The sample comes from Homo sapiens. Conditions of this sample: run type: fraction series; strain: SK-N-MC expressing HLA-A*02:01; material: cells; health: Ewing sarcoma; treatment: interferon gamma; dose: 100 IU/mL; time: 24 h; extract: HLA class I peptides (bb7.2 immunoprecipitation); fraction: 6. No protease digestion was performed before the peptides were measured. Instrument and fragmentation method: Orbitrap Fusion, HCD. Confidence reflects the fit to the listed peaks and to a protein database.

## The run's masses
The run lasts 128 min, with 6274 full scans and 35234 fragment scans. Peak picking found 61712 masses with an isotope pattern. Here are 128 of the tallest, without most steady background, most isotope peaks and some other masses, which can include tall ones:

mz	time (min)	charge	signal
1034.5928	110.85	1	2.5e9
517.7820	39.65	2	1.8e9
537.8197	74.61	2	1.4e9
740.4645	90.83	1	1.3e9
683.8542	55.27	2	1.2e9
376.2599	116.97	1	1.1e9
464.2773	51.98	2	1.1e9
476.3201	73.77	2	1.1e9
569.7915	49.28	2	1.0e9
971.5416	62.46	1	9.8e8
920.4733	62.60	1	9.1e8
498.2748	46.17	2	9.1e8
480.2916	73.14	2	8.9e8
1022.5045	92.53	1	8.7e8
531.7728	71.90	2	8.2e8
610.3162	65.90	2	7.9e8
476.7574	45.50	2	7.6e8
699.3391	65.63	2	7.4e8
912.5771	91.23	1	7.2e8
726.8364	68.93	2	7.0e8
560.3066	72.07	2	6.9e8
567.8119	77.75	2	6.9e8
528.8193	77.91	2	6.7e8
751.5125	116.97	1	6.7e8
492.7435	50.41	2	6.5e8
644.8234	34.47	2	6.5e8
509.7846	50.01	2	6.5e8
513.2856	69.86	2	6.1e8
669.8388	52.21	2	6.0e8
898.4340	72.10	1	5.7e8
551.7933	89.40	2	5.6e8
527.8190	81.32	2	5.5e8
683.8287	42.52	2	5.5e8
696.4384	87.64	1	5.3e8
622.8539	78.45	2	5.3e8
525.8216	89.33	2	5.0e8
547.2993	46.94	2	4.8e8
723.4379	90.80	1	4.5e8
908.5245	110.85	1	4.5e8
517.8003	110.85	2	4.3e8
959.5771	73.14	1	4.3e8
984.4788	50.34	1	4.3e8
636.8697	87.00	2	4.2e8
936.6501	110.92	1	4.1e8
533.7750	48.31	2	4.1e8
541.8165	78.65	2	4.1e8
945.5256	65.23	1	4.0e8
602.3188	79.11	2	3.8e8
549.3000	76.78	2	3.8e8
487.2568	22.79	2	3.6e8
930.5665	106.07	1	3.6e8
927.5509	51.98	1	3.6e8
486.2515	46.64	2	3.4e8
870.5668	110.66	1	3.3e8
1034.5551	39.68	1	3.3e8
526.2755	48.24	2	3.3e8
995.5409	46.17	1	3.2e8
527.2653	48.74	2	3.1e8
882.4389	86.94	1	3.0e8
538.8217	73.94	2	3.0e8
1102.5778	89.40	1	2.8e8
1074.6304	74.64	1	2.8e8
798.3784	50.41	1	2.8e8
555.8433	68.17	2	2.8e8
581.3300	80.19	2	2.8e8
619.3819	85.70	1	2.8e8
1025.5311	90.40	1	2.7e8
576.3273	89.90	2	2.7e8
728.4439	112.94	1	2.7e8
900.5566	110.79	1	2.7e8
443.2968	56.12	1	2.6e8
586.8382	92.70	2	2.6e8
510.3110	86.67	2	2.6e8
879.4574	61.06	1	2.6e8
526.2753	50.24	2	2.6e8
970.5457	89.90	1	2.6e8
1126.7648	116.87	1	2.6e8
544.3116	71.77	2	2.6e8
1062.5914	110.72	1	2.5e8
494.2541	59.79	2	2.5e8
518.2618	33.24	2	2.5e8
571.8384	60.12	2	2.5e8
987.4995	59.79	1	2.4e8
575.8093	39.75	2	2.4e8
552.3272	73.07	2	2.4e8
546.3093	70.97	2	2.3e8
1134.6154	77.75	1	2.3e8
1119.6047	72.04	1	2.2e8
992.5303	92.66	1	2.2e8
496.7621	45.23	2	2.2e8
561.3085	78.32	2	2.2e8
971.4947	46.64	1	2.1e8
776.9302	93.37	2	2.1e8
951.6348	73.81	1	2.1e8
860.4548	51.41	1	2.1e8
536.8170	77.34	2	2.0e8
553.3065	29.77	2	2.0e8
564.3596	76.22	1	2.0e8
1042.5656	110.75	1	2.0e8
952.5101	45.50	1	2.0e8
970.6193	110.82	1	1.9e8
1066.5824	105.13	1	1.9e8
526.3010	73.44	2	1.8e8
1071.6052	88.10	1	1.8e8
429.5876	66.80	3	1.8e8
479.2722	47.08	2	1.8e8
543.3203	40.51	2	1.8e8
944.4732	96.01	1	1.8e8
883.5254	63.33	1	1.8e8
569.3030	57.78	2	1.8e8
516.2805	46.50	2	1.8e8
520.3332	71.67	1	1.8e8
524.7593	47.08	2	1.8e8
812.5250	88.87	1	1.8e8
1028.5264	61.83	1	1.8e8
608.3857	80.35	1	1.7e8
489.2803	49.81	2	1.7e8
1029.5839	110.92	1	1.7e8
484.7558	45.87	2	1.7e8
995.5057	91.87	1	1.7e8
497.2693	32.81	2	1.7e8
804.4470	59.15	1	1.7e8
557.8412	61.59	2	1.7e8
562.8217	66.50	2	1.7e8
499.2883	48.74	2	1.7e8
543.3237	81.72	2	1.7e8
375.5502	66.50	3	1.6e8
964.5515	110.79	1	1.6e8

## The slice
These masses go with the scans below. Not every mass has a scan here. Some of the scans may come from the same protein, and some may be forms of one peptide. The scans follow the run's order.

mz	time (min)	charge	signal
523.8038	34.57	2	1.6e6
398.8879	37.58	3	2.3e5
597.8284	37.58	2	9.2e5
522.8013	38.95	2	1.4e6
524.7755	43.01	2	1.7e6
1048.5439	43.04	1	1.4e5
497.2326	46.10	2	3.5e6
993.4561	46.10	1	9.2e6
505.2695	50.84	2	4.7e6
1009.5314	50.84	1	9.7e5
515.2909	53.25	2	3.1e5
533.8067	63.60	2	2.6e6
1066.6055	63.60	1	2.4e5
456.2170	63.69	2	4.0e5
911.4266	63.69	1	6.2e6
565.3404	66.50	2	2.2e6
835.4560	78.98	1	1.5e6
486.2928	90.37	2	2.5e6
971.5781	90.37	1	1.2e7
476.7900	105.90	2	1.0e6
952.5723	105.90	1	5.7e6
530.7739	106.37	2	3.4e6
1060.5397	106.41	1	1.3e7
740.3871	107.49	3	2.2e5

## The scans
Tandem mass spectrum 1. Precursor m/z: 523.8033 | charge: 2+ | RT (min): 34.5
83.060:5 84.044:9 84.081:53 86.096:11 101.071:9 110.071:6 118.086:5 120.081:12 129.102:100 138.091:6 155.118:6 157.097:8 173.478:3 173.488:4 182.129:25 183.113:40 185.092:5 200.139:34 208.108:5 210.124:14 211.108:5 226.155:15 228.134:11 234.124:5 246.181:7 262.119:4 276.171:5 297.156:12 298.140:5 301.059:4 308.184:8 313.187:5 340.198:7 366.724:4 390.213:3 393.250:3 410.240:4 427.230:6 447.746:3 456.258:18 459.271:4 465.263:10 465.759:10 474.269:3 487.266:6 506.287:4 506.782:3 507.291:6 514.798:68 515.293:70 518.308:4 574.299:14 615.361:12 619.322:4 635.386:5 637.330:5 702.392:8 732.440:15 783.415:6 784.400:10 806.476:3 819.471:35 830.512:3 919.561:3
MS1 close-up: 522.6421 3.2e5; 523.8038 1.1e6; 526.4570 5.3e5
Marked peaks: 84.044 (immonium Q-17) | 84.081 (immonium K-17) | 101.071 (a1) | 118.086 (y1) | 120.081 (immonium F) | 157.097 (int(SP-28)) | 185.092 (int(SP)) | 200.139 (a2) | 210.124 (b2-18) | 211.108 (b2-17) | 226.155 (int(PK)) | 228.134 (b2) | 234.124 (int(NF-28)) | 246.181 (y2) | 262.119 (int(NF)) | 276.171 (int(FK)) | 297.156 (b3-18) | 298.140 (b3-17) | 313.187 (int(SPK)) | 340.198 (int(PKN)) | 366.724 (y6(2+)) | 390.213 (int(KNF)) | 393.250 (y3) | 410.240 (y7(2+)) | 427.230 (int(SPKN)) | 456.258 (b8-18(2+)) | 465.263 (b8(2+)) | 487.266 (int(PKNF)) | 507.291 (y4) | 514.798 (prec-18(2+)) | 515.293 (prec-17(2+)) | 518.308 (int(KNFK)) | 615.361 (int(PKNFK)) | 635.386 (y5) | 637.330 (b6-17) | 732.440 (y6) | 783.415 (b7-18) | 784.400 (b7-17) | 819.471 (y7)
Putative peptide: QVSPKNFKV
Chance of being right: 99%
From: Receptor-type tyrosine-protein phosphatase S (PTPRS, Q13332)

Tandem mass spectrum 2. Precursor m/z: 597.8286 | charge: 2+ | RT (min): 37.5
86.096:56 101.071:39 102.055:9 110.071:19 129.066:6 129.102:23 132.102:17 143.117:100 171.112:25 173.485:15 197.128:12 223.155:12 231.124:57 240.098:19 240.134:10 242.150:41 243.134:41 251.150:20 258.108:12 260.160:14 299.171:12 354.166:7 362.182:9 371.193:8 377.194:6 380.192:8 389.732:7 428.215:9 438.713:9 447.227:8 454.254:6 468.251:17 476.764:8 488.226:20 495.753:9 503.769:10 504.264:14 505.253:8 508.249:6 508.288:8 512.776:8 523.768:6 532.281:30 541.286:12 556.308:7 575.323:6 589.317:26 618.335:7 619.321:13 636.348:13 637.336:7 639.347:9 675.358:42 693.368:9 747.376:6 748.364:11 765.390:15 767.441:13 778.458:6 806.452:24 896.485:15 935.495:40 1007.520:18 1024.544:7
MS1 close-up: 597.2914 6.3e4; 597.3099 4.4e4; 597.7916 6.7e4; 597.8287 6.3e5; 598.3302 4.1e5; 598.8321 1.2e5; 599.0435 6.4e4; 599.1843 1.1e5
Marked peaks: 86.096 (immonium L/I) | 101.071 (immonium Q) | 102.055 (immonium E) | 110.071 (immonium H) | 132.102 (y1) | 143.117 (a2) | 171.112 (b2) | 223.155 (int(HL-28)) | 240.098 (int(QE-18)) | 242.150 (y2-18) | 243.134 (y2-17) | 251.150 (int(HL)) | 258.108 (int(QE)) | 260.160 (y2) | 299.171 (b3) | 362.182 (int(HLE-18)) | 371.193 (y3-18) | 380.192 (int(HLE)) | 428.215 (b4) | 468.251 (b8(2+)) | 503.769 (y8-18(2+)) | 504.264 (y8-17(2+)) | 508.249 (int(HLEQ)) | 508.288 (int(EKHL)) | 512.776 (y8(2+)) | 523.768 (b9-17(2+)) | 532.281 (b9(2+)) | 556.308 (b5) | 589.317 (prec-17(2+)) | 639.347 (y5) | 675.358 (b6-18) | 693.368 (b6) | 767.441 (y6) | 778.458 (a7) | 806.452 (b7) | 896.485 (y7) | 935.495 (b8) | 1007.520 (y8-17) | 1024.544 (y8)
Putative peptide: GLQEKHLEQL
Chance of being right: 99%
From: Protein NLRC5 (NLRC5, Q86WI3)

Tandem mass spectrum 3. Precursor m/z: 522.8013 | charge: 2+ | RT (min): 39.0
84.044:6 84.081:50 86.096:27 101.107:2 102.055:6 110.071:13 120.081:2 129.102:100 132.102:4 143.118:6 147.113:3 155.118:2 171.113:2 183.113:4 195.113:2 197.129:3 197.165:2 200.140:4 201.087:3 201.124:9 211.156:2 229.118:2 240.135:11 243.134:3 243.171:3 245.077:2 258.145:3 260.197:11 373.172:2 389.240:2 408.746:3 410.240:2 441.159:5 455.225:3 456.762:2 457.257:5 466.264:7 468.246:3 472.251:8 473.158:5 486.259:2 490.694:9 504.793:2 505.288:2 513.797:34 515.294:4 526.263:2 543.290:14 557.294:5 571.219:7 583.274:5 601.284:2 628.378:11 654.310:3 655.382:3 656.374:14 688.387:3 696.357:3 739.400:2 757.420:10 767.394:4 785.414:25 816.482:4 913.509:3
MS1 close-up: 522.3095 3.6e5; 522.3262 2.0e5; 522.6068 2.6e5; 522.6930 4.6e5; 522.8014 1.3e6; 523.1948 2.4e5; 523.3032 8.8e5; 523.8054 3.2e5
Marked peaks: 84.044 (immonium E-18) | 84.081 (immonium K-17) | 86.096 (immonium L/I) | 101.107 (immonium K) | 102.055 (a1) | 132.102 (y1) | 201.124 (a2) | 229.118 (b2) | 243.171 (y2-17) | 260.197 (y2) | 373.172 (int(KED)) | 408.746 (y7(2+)) | 457.257 (b8(2+)) | 468.246 (b4-18) | 486.259 (b4) | 513.797 (prec-18(2+)) | 583.274 (b5-18) | 601.284 (b5) | 688.387 (y6) | 696.357 (b6-18) | 767.394 (b7-18) | 785.414 (b7) | 816.482 (y7) | 913.509 (b8)
Putative peptide: EVKEDIAKL
Chance of being right: 99%
From: Heat shock protein 75 kDa, mitochondrial (TRAP1, Q12931)

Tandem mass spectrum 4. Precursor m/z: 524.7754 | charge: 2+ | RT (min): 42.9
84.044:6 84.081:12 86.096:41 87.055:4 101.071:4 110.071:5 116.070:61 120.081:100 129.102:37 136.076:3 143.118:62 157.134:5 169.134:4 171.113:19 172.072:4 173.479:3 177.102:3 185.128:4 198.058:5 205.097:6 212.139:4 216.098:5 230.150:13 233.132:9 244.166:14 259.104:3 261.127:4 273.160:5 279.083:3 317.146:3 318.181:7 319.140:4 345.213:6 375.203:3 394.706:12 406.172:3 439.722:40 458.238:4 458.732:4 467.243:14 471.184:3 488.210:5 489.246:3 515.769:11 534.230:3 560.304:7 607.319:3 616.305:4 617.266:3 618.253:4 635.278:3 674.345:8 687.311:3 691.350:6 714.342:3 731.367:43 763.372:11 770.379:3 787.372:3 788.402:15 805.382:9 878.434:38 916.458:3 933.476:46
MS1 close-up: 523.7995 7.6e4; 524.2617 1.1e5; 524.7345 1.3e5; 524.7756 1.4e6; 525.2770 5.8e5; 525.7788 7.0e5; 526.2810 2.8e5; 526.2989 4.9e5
Marked peaks: 84.044 (immonium Q-17) | 84.081 (immonium K-17) | 86.096 (immonium L/I) | 87.055 (immonium N) | 101.071 (immonium Q) | 116.070 (y1) | 120.081 (immonium F) | 143.118 (a2) | 171.113 (b2) | 172.072 (int(GN)) | 177.102 (int(FG-28)) | 205.097 (int(FG)) | 212.139 (int(TK-18)) | 216.098 (int(SQ)) | 230.150 (int(TK)) | 244.166 (y2) | 259.104 (int(GNS)) | 317.146 (int(SQT)) | 318.181 (b3) | 319.140 (int(FGN)) | 345.213 (y3) | 375.203 (b4) | 406.172 (int(FGNS)) | 439.722 (y8(2+)) | 458.238 (b9-18(2+)) | 458.732 (b9-17(2+)) | 467.243 (b9(2+)) | 489.246 (b5) | 515.769 (prec-18(2+)) | 560.304 (y5) | 674.345 (y6) | 687.311 (b7-17) | 714.342 (y7-17) | 731.367 (y7) | 787.372 (b8-18) | 805.382 (b8) | 878.434 (y8) | 916.458 (b9-17) | 933.476 (b9)
Putative peptide: GLFGNSQTKP
Chance of being right: 99%
From: Nuclear pore complex protein Nup98-Nup96 (NUP98, P52948)

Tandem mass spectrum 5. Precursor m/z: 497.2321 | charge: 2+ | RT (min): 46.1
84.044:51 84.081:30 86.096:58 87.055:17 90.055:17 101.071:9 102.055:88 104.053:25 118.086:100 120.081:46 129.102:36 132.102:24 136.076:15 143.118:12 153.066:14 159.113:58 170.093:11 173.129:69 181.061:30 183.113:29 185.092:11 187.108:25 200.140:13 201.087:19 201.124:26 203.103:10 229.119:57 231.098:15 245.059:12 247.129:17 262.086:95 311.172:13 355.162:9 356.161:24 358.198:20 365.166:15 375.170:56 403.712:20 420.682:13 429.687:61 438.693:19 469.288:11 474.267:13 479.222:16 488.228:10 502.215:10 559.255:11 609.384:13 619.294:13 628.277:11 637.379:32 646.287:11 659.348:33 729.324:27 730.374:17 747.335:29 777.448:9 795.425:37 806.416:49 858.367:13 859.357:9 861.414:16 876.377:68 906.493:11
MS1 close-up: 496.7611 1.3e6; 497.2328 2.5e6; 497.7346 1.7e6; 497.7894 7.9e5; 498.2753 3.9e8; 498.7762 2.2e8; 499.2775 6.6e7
Marked peaks: 84.044 (immonium E-18) | 86.096 (immonium L/I) | 87.055 (a1) | 102.055 (immonium E) | 104.053 (immonium M) | 118.086 (y1) | 229.119 (y2-18) | 245.059 (b2-17) | 247.129 (y2) | 262.086 (b2) | 311.172 (b3-64) | 375.170 (b3) | 488.228 (prec-18(2+)) | 502.215 (int(PSSTE)) | 559.255 (b5) | 619.294 (y6) | 628.277 (b6-18) | 646.287 (b6) | 729.324 (b7-18) | 747.335 (b7) | 858.367 (b8-18) | 859.357 (b8-17) | 876.377 (b8)
Putative peptide: NM(+15.99)LPSSTEV
Chance of being right: 99%
From: Centromere protein C (CENPC, Q03188)

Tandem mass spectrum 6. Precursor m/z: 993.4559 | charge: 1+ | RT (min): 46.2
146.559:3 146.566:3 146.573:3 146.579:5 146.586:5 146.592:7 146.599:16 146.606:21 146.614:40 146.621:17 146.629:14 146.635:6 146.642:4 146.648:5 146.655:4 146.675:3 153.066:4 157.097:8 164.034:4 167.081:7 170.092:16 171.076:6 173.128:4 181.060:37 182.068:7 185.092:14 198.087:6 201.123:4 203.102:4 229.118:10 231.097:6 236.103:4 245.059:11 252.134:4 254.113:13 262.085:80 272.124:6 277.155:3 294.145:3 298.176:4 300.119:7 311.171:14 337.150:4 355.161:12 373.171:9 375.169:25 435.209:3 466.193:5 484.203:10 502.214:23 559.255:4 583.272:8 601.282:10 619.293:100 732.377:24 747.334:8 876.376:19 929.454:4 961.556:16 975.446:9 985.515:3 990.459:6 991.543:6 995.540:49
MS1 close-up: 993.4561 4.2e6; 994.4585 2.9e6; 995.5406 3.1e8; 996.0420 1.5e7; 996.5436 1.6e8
The same neutral mass as scan 5, in a different charge state and at about the same time. Recurring here: scan 5's b2, b3, b5, b7, b8 and y6.
Marked peaks: 198.087 (b2-64) | 229.118 (y2-18) | 254.113 (int(PSS-18)) | 262.085 (b2) | 272.124 (int(PSS)) | 298.176 (int(LPS)) | 311.171 (b3-64) | 373.171 (int(PSST)) | 375.169 (b3) | 435.209 (y4) | 502.214 (int(PSSTE)) | 559.255 (b5) | 601.282 (y6-18) | 619.293 (y6) | 732.377 (y7) | 747.334 (b7) | 876.376 (b8) | 929.454 (prec-64) | 975.446 (prec-18)
Putative peptide: NM(+15.99)LPSSTEV
Chance of being right: 99%
From: Centromere protein C (CENPC, Q03188)

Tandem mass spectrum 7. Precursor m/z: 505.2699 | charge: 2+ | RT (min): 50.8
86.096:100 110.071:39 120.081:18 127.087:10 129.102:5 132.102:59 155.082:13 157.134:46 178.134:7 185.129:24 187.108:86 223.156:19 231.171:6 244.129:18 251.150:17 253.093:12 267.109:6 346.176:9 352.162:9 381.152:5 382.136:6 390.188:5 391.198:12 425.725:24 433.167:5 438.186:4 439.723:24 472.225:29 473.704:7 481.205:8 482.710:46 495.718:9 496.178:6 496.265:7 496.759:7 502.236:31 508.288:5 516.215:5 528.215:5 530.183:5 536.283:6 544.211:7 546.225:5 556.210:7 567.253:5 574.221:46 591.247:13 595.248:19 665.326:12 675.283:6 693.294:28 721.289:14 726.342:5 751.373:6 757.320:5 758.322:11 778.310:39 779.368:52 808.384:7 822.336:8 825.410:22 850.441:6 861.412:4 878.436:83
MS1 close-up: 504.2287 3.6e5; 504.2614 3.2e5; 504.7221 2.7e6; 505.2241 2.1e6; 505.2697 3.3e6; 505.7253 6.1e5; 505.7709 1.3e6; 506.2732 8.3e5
Marked peaks: 86.096 (immonium L/I) | 110.071 (immonium H) | 132.102 (y1) | 157.134 (a2) | 185.129 (b2) | 231.171 (y2) | 253.093 (int(DH)) | 267.109 (int(HE)) | 352.162 (int(VDH)) | 381.152 (int(HEN)) | 382.136 (int(DHE)) | 390.188 (b7(2+)) | 439.723 (b8(2+)) | 481.205 (int(VDHE)) | 496.178 (int(DHEN)) | 496.265 (prec-18(2+)) | 496.759 (prec-17(2+)) | 508.288 (a5) | 536.283 (b5) | 665.326 (b6) | 726.342 (y6) | 751.373 (a7) | 779.368 (b7) | 808.384 (y7-17) | 825.410 (y7) | 850.441 (a8) | 861.412 (b8-17) | 878.436 (b8)
Putative peptide: ALVDHENVI
Chance of being right: 99%
From: D-3-phosphoglycerate dehydrogenase (PHGDH, O43175)

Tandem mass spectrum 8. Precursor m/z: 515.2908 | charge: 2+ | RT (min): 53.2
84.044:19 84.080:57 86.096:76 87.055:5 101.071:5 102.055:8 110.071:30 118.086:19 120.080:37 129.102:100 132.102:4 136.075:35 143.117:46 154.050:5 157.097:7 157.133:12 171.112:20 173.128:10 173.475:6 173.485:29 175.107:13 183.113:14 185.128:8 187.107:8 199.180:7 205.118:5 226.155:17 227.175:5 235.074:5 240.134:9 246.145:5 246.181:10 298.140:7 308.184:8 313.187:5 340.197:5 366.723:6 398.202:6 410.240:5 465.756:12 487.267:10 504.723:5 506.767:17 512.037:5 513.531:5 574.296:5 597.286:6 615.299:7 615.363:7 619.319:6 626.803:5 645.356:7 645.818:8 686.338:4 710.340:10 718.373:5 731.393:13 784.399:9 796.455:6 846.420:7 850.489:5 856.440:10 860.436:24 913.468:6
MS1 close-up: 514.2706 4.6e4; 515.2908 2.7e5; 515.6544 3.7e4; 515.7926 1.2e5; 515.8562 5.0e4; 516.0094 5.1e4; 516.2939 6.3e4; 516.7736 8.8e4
Compared with scan 1, the neutral mass is about 17.03 Da lighter. Shared peaks include scan 1's y1, y2, y6(2+) and y7(2+).
Marked peaks: 84.044 (a1) | 84.080 (immonium K-17) | 87.055 (immonium N) | 101.071 (immonium Q) | 118.086 (y1) | 120.080 (immonium F) | 183.113 (a2) | 246.181 (y2) | 298.140 (b3) | 366.723 (y6(2+)) | 410.240 (y7(2+)) | 619.319 (b6-18) | 784.399 (b7)
Putative peptide: (-17.03)-QVSPKNFKV
Chance of being right: 90%
From: Receptor-type tyrosine-protein phosphatase S (PTPRS, Q13332)
Probably co-isolated: GLEDEKIAGV/2 at m/z 515.78, with 171.112 (b2) | 175.107 (y2) | 246.145 (y3) | 731.393 (y7) | 856.440 (b8) | 860.436 (y8) | 913.468 (b9)

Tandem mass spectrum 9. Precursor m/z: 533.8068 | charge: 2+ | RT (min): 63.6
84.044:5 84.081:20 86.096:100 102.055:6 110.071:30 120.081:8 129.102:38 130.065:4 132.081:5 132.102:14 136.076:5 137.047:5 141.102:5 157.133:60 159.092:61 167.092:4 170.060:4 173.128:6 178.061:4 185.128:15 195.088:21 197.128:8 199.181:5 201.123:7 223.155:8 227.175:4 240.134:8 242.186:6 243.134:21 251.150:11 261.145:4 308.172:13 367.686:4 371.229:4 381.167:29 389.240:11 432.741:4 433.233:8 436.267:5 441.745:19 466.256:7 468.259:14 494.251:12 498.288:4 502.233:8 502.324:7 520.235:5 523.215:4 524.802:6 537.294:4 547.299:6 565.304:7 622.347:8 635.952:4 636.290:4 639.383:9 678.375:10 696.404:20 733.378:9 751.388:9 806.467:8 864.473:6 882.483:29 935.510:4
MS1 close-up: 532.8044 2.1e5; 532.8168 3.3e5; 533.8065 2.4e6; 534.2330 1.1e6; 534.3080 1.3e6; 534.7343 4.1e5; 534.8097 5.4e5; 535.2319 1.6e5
Marked peaks: 84.044 (immonium E-18) | 84.081 (immonium K-17) | 86.096 (immonium L/I) | 102.055 (immonium E) | 110.071 (immonium H) | 132.102 (y1) | 157.133 (a2) | 159.092 (immonium W) | 167.092 (int(GH-28)) | 185.128 (b2) | 195.088 (int(GH)) | 223.155 (int(HL-28)) | 242.186 (int(LK)) | 243.134 (y2-18) | 251.150 (int(HL)) | 261.145 (y2) | 308.172 (int(GHL)) | 371.229 (y3-18) | 381.167 (int(WGH)) | 389.240 (y3) | 432.741 (y7-18(2+)) | 433.233 (y7-17(2+)) | 436.267 (int(GHLK)) | 441.745 (y7(2+)) | 468.259 (b8(2+)) | 494.251 (int(LWGH)) | 498.288 (y8(2+)) | 502.324 (y4) | 524.802 (prec-18(2+)) | 639.383 (y5) | 678.375 (b6) | 696.404 (y6) | 806.467 (b7) | 864.473 (y7-18) | 882.483 (y7) | 935.510 (b8)
Putative peptide: ALWGHLKEL
Chance of being right: 99%
From: Nuclear pore complex protein Nup98-Nup96 (NUP98, P52948)

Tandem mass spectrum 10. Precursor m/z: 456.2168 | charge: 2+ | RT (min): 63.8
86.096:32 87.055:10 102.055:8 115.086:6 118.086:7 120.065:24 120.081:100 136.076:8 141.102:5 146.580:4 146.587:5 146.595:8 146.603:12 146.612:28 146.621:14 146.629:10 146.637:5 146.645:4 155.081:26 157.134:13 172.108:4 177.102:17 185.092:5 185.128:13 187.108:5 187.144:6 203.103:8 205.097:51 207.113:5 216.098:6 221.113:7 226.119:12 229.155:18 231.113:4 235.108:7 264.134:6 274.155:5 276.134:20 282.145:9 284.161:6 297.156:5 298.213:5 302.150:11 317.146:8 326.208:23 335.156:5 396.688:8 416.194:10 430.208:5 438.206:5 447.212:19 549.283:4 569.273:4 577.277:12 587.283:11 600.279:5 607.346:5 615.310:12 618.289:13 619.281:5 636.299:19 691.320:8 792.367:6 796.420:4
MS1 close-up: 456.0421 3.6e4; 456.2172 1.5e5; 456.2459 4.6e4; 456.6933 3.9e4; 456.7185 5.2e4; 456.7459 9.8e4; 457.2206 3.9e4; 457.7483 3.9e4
Marked peaks: 87.055 (immonium N) | 102.055 (y1-18) | 120.065 (y1) | 120.081 (immonium F) | 155.081 (int(PG)) | 177.102 (a2) | 203.103 (y2-18) | 205.097 (b2) | 216.098 (int(NT)) | 221.113 (y2) | 226.119 (int(GAP)) | 276.134 (b3) | 302.150 (int(PGF)) | 317.146 (y3-18) | 335.156 (y3) | 416.194 (int(PGFN)) | 430.208 (b5) | 447.212 (prec-18(2+)) | 549.283 (a6) | 577.277 (b6) | 618.289 (y6-18) | 636.299 (y6) | 691.320 (b7) | 792.367 (b8)
Putative peptide: FGAPGFNTT
Chance of being right: 99%
From: Nuclear pore complex protein Nup98-Nup96 (NUP98, P52948)

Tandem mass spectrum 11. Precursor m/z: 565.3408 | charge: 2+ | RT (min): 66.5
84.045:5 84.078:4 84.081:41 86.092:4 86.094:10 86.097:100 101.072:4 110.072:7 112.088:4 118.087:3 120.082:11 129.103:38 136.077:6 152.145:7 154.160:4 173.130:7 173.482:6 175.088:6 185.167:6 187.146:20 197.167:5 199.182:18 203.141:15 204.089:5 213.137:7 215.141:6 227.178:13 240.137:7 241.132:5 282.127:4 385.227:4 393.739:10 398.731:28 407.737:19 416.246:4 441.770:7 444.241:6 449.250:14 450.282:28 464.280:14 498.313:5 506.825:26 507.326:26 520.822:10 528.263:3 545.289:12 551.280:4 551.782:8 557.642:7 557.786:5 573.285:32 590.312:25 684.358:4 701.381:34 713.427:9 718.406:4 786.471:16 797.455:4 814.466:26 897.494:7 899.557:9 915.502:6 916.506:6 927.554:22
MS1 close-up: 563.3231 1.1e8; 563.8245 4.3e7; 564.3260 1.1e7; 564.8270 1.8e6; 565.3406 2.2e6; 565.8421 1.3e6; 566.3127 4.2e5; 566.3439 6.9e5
Marked peaks: 84.045 (immonium E-18) | 84.081 (immonium K-17) | 86.097 (immonium L/I) | 112.088 (immonium R-17) | 203.141 (y2) | 241.132 (b2-17) | 398.731 (b6-18(2+)) | 407.737 (b6(2+)) | 416.246 (a3) | 444.241 (b3) | 464.280 (b7(2+)) | 520.822 (b8(2+)) | 545.289 (a4) | 573.285 (b4) | 684.358 (b5-17) | 701.381 (b5) | 786.471 (a6) | 814.466 (b6) | 899.557 (a7) | 927.554 (b7)
Putative peptide: RTWEKLLLA
Chance of being right: 90%
From: Small ribosomal subunit protein uS2B (RPSA2, A0A8I5KQE6) (or a close relative)

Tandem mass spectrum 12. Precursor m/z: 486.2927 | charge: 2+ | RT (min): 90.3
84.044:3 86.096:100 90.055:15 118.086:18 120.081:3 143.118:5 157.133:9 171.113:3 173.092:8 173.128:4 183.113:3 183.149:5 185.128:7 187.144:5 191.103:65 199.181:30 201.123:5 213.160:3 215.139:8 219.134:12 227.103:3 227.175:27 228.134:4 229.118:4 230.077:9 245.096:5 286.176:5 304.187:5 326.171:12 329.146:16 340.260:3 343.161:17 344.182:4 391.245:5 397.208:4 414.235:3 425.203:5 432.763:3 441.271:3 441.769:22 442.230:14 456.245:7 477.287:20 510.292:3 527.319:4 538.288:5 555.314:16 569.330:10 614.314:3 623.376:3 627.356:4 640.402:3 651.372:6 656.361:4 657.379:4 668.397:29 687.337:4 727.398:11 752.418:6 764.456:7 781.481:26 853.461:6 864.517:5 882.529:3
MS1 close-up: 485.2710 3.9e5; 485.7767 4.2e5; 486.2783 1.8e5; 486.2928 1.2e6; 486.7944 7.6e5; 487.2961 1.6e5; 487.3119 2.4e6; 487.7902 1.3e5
Marked peaks: 86.096 (immonium L/I) | 90.055 (y1) | 173.092 (y2-18) | 187.144 (int(LT-28)) | 191.103 (y2) | 199.181 (a2) | 213.160 (int(VL)) | 215.139 (int(LT)) | 227.175 (b2) | 228.134 (int(IN)) | 230.077 (int(ND)) | 286.176 (y3-18) | 304.187 (y3) | 329.146 (int(NDV)) | 340.260 (b3) | 343.161 (int(IND)) | 442.230 (int(INDV)) | 456.245 (int(LIND)) | 477.287 (prec-18(2+)) | 569.330 (b5) | 614.314 (y6-18) | 640.402 (a6) | 651.372 (b6-17) | 668.397 (b6) | 727.398 (y7-18) | 764.456 (b7-17) | 781.481 (b7) | 864.517 (b8-18) | 882.529 (b8)
Putative peptide: ILINDVLTA
Chance of being right: 90%
From: Nucleotide sugar transporter SLC35D1 (SLC35D1, Q9NTN3)

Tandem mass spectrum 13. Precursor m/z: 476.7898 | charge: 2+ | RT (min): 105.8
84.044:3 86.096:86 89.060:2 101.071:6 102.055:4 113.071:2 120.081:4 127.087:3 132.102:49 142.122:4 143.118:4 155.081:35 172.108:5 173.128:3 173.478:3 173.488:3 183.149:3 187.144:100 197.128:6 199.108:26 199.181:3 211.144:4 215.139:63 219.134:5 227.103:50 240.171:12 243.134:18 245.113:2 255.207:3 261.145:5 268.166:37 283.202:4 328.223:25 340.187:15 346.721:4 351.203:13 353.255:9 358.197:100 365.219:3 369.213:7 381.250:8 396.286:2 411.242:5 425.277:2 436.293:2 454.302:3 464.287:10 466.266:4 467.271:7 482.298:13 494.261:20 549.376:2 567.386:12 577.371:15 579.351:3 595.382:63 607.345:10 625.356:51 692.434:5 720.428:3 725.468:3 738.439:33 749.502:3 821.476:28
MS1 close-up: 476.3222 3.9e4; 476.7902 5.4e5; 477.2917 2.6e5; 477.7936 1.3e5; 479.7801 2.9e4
Marked peaks: 84.044 (immonium E-18) | 86.096 (immonium L/I) | 102.055 (immonium E) | 127.087 (int(PG-28)) | 132.102 (y1) | 155.081 (int(PG)) | 183.149 (int(LP-28)) | 187.144 (a2) | 197.128 (b2-18) | 199.108 (int(PE-28)) | 211.144 (int(LP)) | 215.139 (b2) | 227.103 (int(PE)) | 243.134 (y2-18) | 261.145 (y2) | 268.166 (int(LPG)) | 328.223 (b3) | 340.187 (y3-18) | 358.197 (y3) | 365.219 (int(PGLP)) | 381.250 (int(ILPG)) | 425.277 (b4) | 454.302 (a5) | 464.287 (b5-18) | 482.298 (b5) | 494.261 (int(PGLPE)) | 567.386 (a6) | 577.371 (b6-18) | 595.382 (b6) | 607.345 (y6-18) | 625.356 (y6) | 692.434 (b7) | 720.428 (y7-18) | 738.439 (y7) | 821.476 (b8)
Putative peptide: TILPGLPEL
Chance of being right: 99%
From: Protein NLRC5 (NLRC5, Q86WI3)

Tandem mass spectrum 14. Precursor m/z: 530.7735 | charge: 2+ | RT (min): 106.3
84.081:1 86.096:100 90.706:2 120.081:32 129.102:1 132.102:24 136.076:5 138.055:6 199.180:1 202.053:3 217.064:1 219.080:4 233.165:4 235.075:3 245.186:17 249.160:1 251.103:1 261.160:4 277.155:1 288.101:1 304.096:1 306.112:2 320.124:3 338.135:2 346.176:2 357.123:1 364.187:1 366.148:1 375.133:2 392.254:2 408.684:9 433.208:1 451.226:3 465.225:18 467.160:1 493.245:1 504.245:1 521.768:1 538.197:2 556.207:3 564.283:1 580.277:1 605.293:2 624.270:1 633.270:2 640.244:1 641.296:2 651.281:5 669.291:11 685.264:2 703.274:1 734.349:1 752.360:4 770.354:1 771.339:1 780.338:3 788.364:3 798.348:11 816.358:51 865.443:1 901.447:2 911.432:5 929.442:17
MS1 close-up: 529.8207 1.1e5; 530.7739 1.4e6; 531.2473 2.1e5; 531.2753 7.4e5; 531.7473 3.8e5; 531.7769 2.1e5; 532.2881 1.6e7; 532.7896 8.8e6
Marked peaks: 86.096 (immonium L/I) | 120.081 (immonium F) | 132.102 (y1) | 136.076 (immonium Y) | 217.064 (int(M(+15.99)S-18)) | 219.080 (b2) | 233.165 (int(LF-28)) | 235.075 (int(M(+15.99)S)) | 245.186 (y2) | 249.160 (int(YL-28)) | 251.103 (int(SY)) | 261.160 (int(LF)) | 277.155 (int(YL)) | 288.101 (b3-18) | 306.112 (b3) | 320.124 (int(SSY-18)) | 338.135 (int(SSY)) | 346.176 (int(SYL-18)) | 364.187 (int(SYL)) | 375.133 (b4-18) | 392.254 (y3) | 521.768 (prec-18(2+)) | 538.197 (b5-18) | 556.207 (b5) | 605.293 (b6-64) | 641.296 (a6) | 651.281 (b6-18) | 669.291 (b6) | 752.360 (b7-64) | 788.364 (a7) | 798.348 (b7-18) | 816.358 (b7) | 865.443 (b8-64) | 901.447 (a8) | 911.432 (b8-18) | 929.442 (b8)
Putative peptide: AM(+15.99)SSYLFII
Chance of being right: 99%
From: Sodium-coupled neutral amino acid transporter 4 (SLC38A4, Q969I6) (or a close relative)

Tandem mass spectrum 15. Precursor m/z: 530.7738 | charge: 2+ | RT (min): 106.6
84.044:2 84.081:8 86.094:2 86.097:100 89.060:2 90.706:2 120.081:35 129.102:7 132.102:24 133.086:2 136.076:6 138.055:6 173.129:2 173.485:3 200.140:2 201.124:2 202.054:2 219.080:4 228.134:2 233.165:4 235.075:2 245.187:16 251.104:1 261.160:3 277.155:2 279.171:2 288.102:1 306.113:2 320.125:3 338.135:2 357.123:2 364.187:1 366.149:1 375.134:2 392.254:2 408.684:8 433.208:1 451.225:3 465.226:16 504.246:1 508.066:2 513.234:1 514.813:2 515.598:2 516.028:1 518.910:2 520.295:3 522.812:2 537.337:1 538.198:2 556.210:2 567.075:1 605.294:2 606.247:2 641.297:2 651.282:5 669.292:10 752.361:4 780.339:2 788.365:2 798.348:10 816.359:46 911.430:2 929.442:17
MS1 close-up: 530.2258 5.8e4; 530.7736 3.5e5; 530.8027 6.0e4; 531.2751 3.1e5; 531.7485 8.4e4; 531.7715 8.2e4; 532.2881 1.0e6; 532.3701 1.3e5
The same precursor as scan 14 and at about the same time. Shared peaks include that scan's b3, b5, b6, b7, b8, y1, y2 and y3.
Marked peaks: 86.097 (immonium L/I) | 120.081 (immonium F) | 132.102 (y1) | 136.076 (immonium Y) | 219.080 (b2) | 233.165 (int(LF-28)) | 235.075 (int(M(+15.99)S)) | 245.187 (y2) | 251.104 (int(SY)) | 261.160 (int(LF)) | 277.155 (int(YL)) | 288.102 (b3-18) | 306.113 (b3) | 320.125 (int(SSY-18)) | 338.135 (int(SSY)) | 364.187 (int(SYL)) | 375.134 (b4-18) | 392.254 (y3) | 538.198 (b5-18) | 556.210 (b5) | 605.294 (b6-64) | 641.297 (a6) | 651.282 (b6-18) | 669.292 (b6) | 752.361 (b7-64) | 788.365 (a7) | 798.348 (b7-18) | 816.359 (b7) | 911.430 (b8-18) | 929.442 (b8)
Putative peptide: AM(+15.99)SSYLFII
Chance of being right: 99%
From: Sodium-coupled neutral amino acid transporter 4 (SLC38A4, Q969I6) (or a close relative)

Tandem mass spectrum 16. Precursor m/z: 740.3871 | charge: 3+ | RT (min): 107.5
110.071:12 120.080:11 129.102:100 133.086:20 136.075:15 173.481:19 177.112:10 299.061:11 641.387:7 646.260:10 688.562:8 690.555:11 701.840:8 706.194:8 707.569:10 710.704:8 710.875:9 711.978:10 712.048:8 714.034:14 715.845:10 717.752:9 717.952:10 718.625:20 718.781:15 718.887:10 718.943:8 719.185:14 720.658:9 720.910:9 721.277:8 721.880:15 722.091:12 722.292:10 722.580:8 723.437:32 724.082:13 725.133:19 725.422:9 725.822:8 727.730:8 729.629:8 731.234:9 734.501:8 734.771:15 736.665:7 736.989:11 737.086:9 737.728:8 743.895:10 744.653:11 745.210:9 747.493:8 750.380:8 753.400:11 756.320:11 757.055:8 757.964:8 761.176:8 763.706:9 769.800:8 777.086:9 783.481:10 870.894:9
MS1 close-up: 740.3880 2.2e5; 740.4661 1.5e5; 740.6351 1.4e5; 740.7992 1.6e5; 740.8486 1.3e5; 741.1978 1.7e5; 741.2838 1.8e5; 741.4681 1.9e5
Marked peaks: none
Putative peptide: unassigned

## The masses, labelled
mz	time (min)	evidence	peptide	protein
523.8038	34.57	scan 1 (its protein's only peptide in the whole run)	QVSPKNFKV	PTPRS (rests on one peptide)
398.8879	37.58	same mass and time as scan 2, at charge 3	GLQEKHLEQL	NLRC5
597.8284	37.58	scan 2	GLQEKHLEQL	NLRC5
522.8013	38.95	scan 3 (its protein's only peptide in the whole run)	EVKEDIAKL	TRAP1 (rests on one peptide)
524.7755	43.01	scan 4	GLFGNSQTKP	NUP98
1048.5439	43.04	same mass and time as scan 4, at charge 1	GLFGNSQTKP	NUP98
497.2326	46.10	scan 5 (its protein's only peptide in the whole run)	NM(+15.99)LPSSTEV	CENPC (rests on one peptide)
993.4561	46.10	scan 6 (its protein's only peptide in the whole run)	NM(+15.99)LPSSTEV	CENPC (rests on one peptide)
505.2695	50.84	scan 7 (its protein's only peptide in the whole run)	ALVDHENVI	PHGDH (rests on one peptide)
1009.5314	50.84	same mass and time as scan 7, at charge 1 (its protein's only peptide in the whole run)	ALVDHENVI	PHGDH (rests on one peptide)
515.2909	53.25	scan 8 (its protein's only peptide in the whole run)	(-17.03)-QVSPKNFKV	PTPRS (rests on one peptide)
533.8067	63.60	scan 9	ALWGHLKEL	NUP98
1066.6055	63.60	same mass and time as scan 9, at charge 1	ALWGHLKEL	NUP98
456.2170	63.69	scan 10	FGAPGFNTT	NUP98
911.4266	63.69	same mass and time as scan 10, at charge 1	FGAPGFNTT	NUP98
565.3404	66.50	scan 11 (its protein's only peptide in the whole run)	RTWEKLLLA	RPSA2 (or a close relative) (rests on one peptide)
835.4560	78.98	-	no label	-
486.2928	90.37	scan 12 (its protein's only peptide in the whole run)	ILINDVLTA	SLC35D1 (rests on one peptide)
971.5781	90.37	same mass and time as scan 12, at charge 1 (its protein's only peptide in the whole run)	ILINDVLTA	SLC35D1 (rests on one peptide)
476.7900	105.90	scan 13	TILPGLPEL	NLRC5
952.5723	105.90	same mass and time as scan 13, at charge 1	TILPGLPEL	NLRC5
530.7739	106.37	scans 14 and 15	AM(+15.99)SSYLFII	SLC38A4 (or a close relative)
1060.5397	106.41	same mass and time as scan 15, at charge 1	AM(+15.99)SSYLFII	SLC38A4 (or a close relative)
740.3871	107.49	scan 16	no label	-

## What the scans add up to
- Scans 2 and 13: 2 peptides of Protein NLRC5 (NLRC5, Q86WI3). These scans cover residues 985-994 and 1628-1636 of its 1866 residues.
- Scans 4, 9 and 10: 3 peptides of Nuclear pore complex protein Nup98-Nup96 (NUP98, P52948). These scans cover residues 50-59, 465-473 and 1278-1286 of its 1817 residues.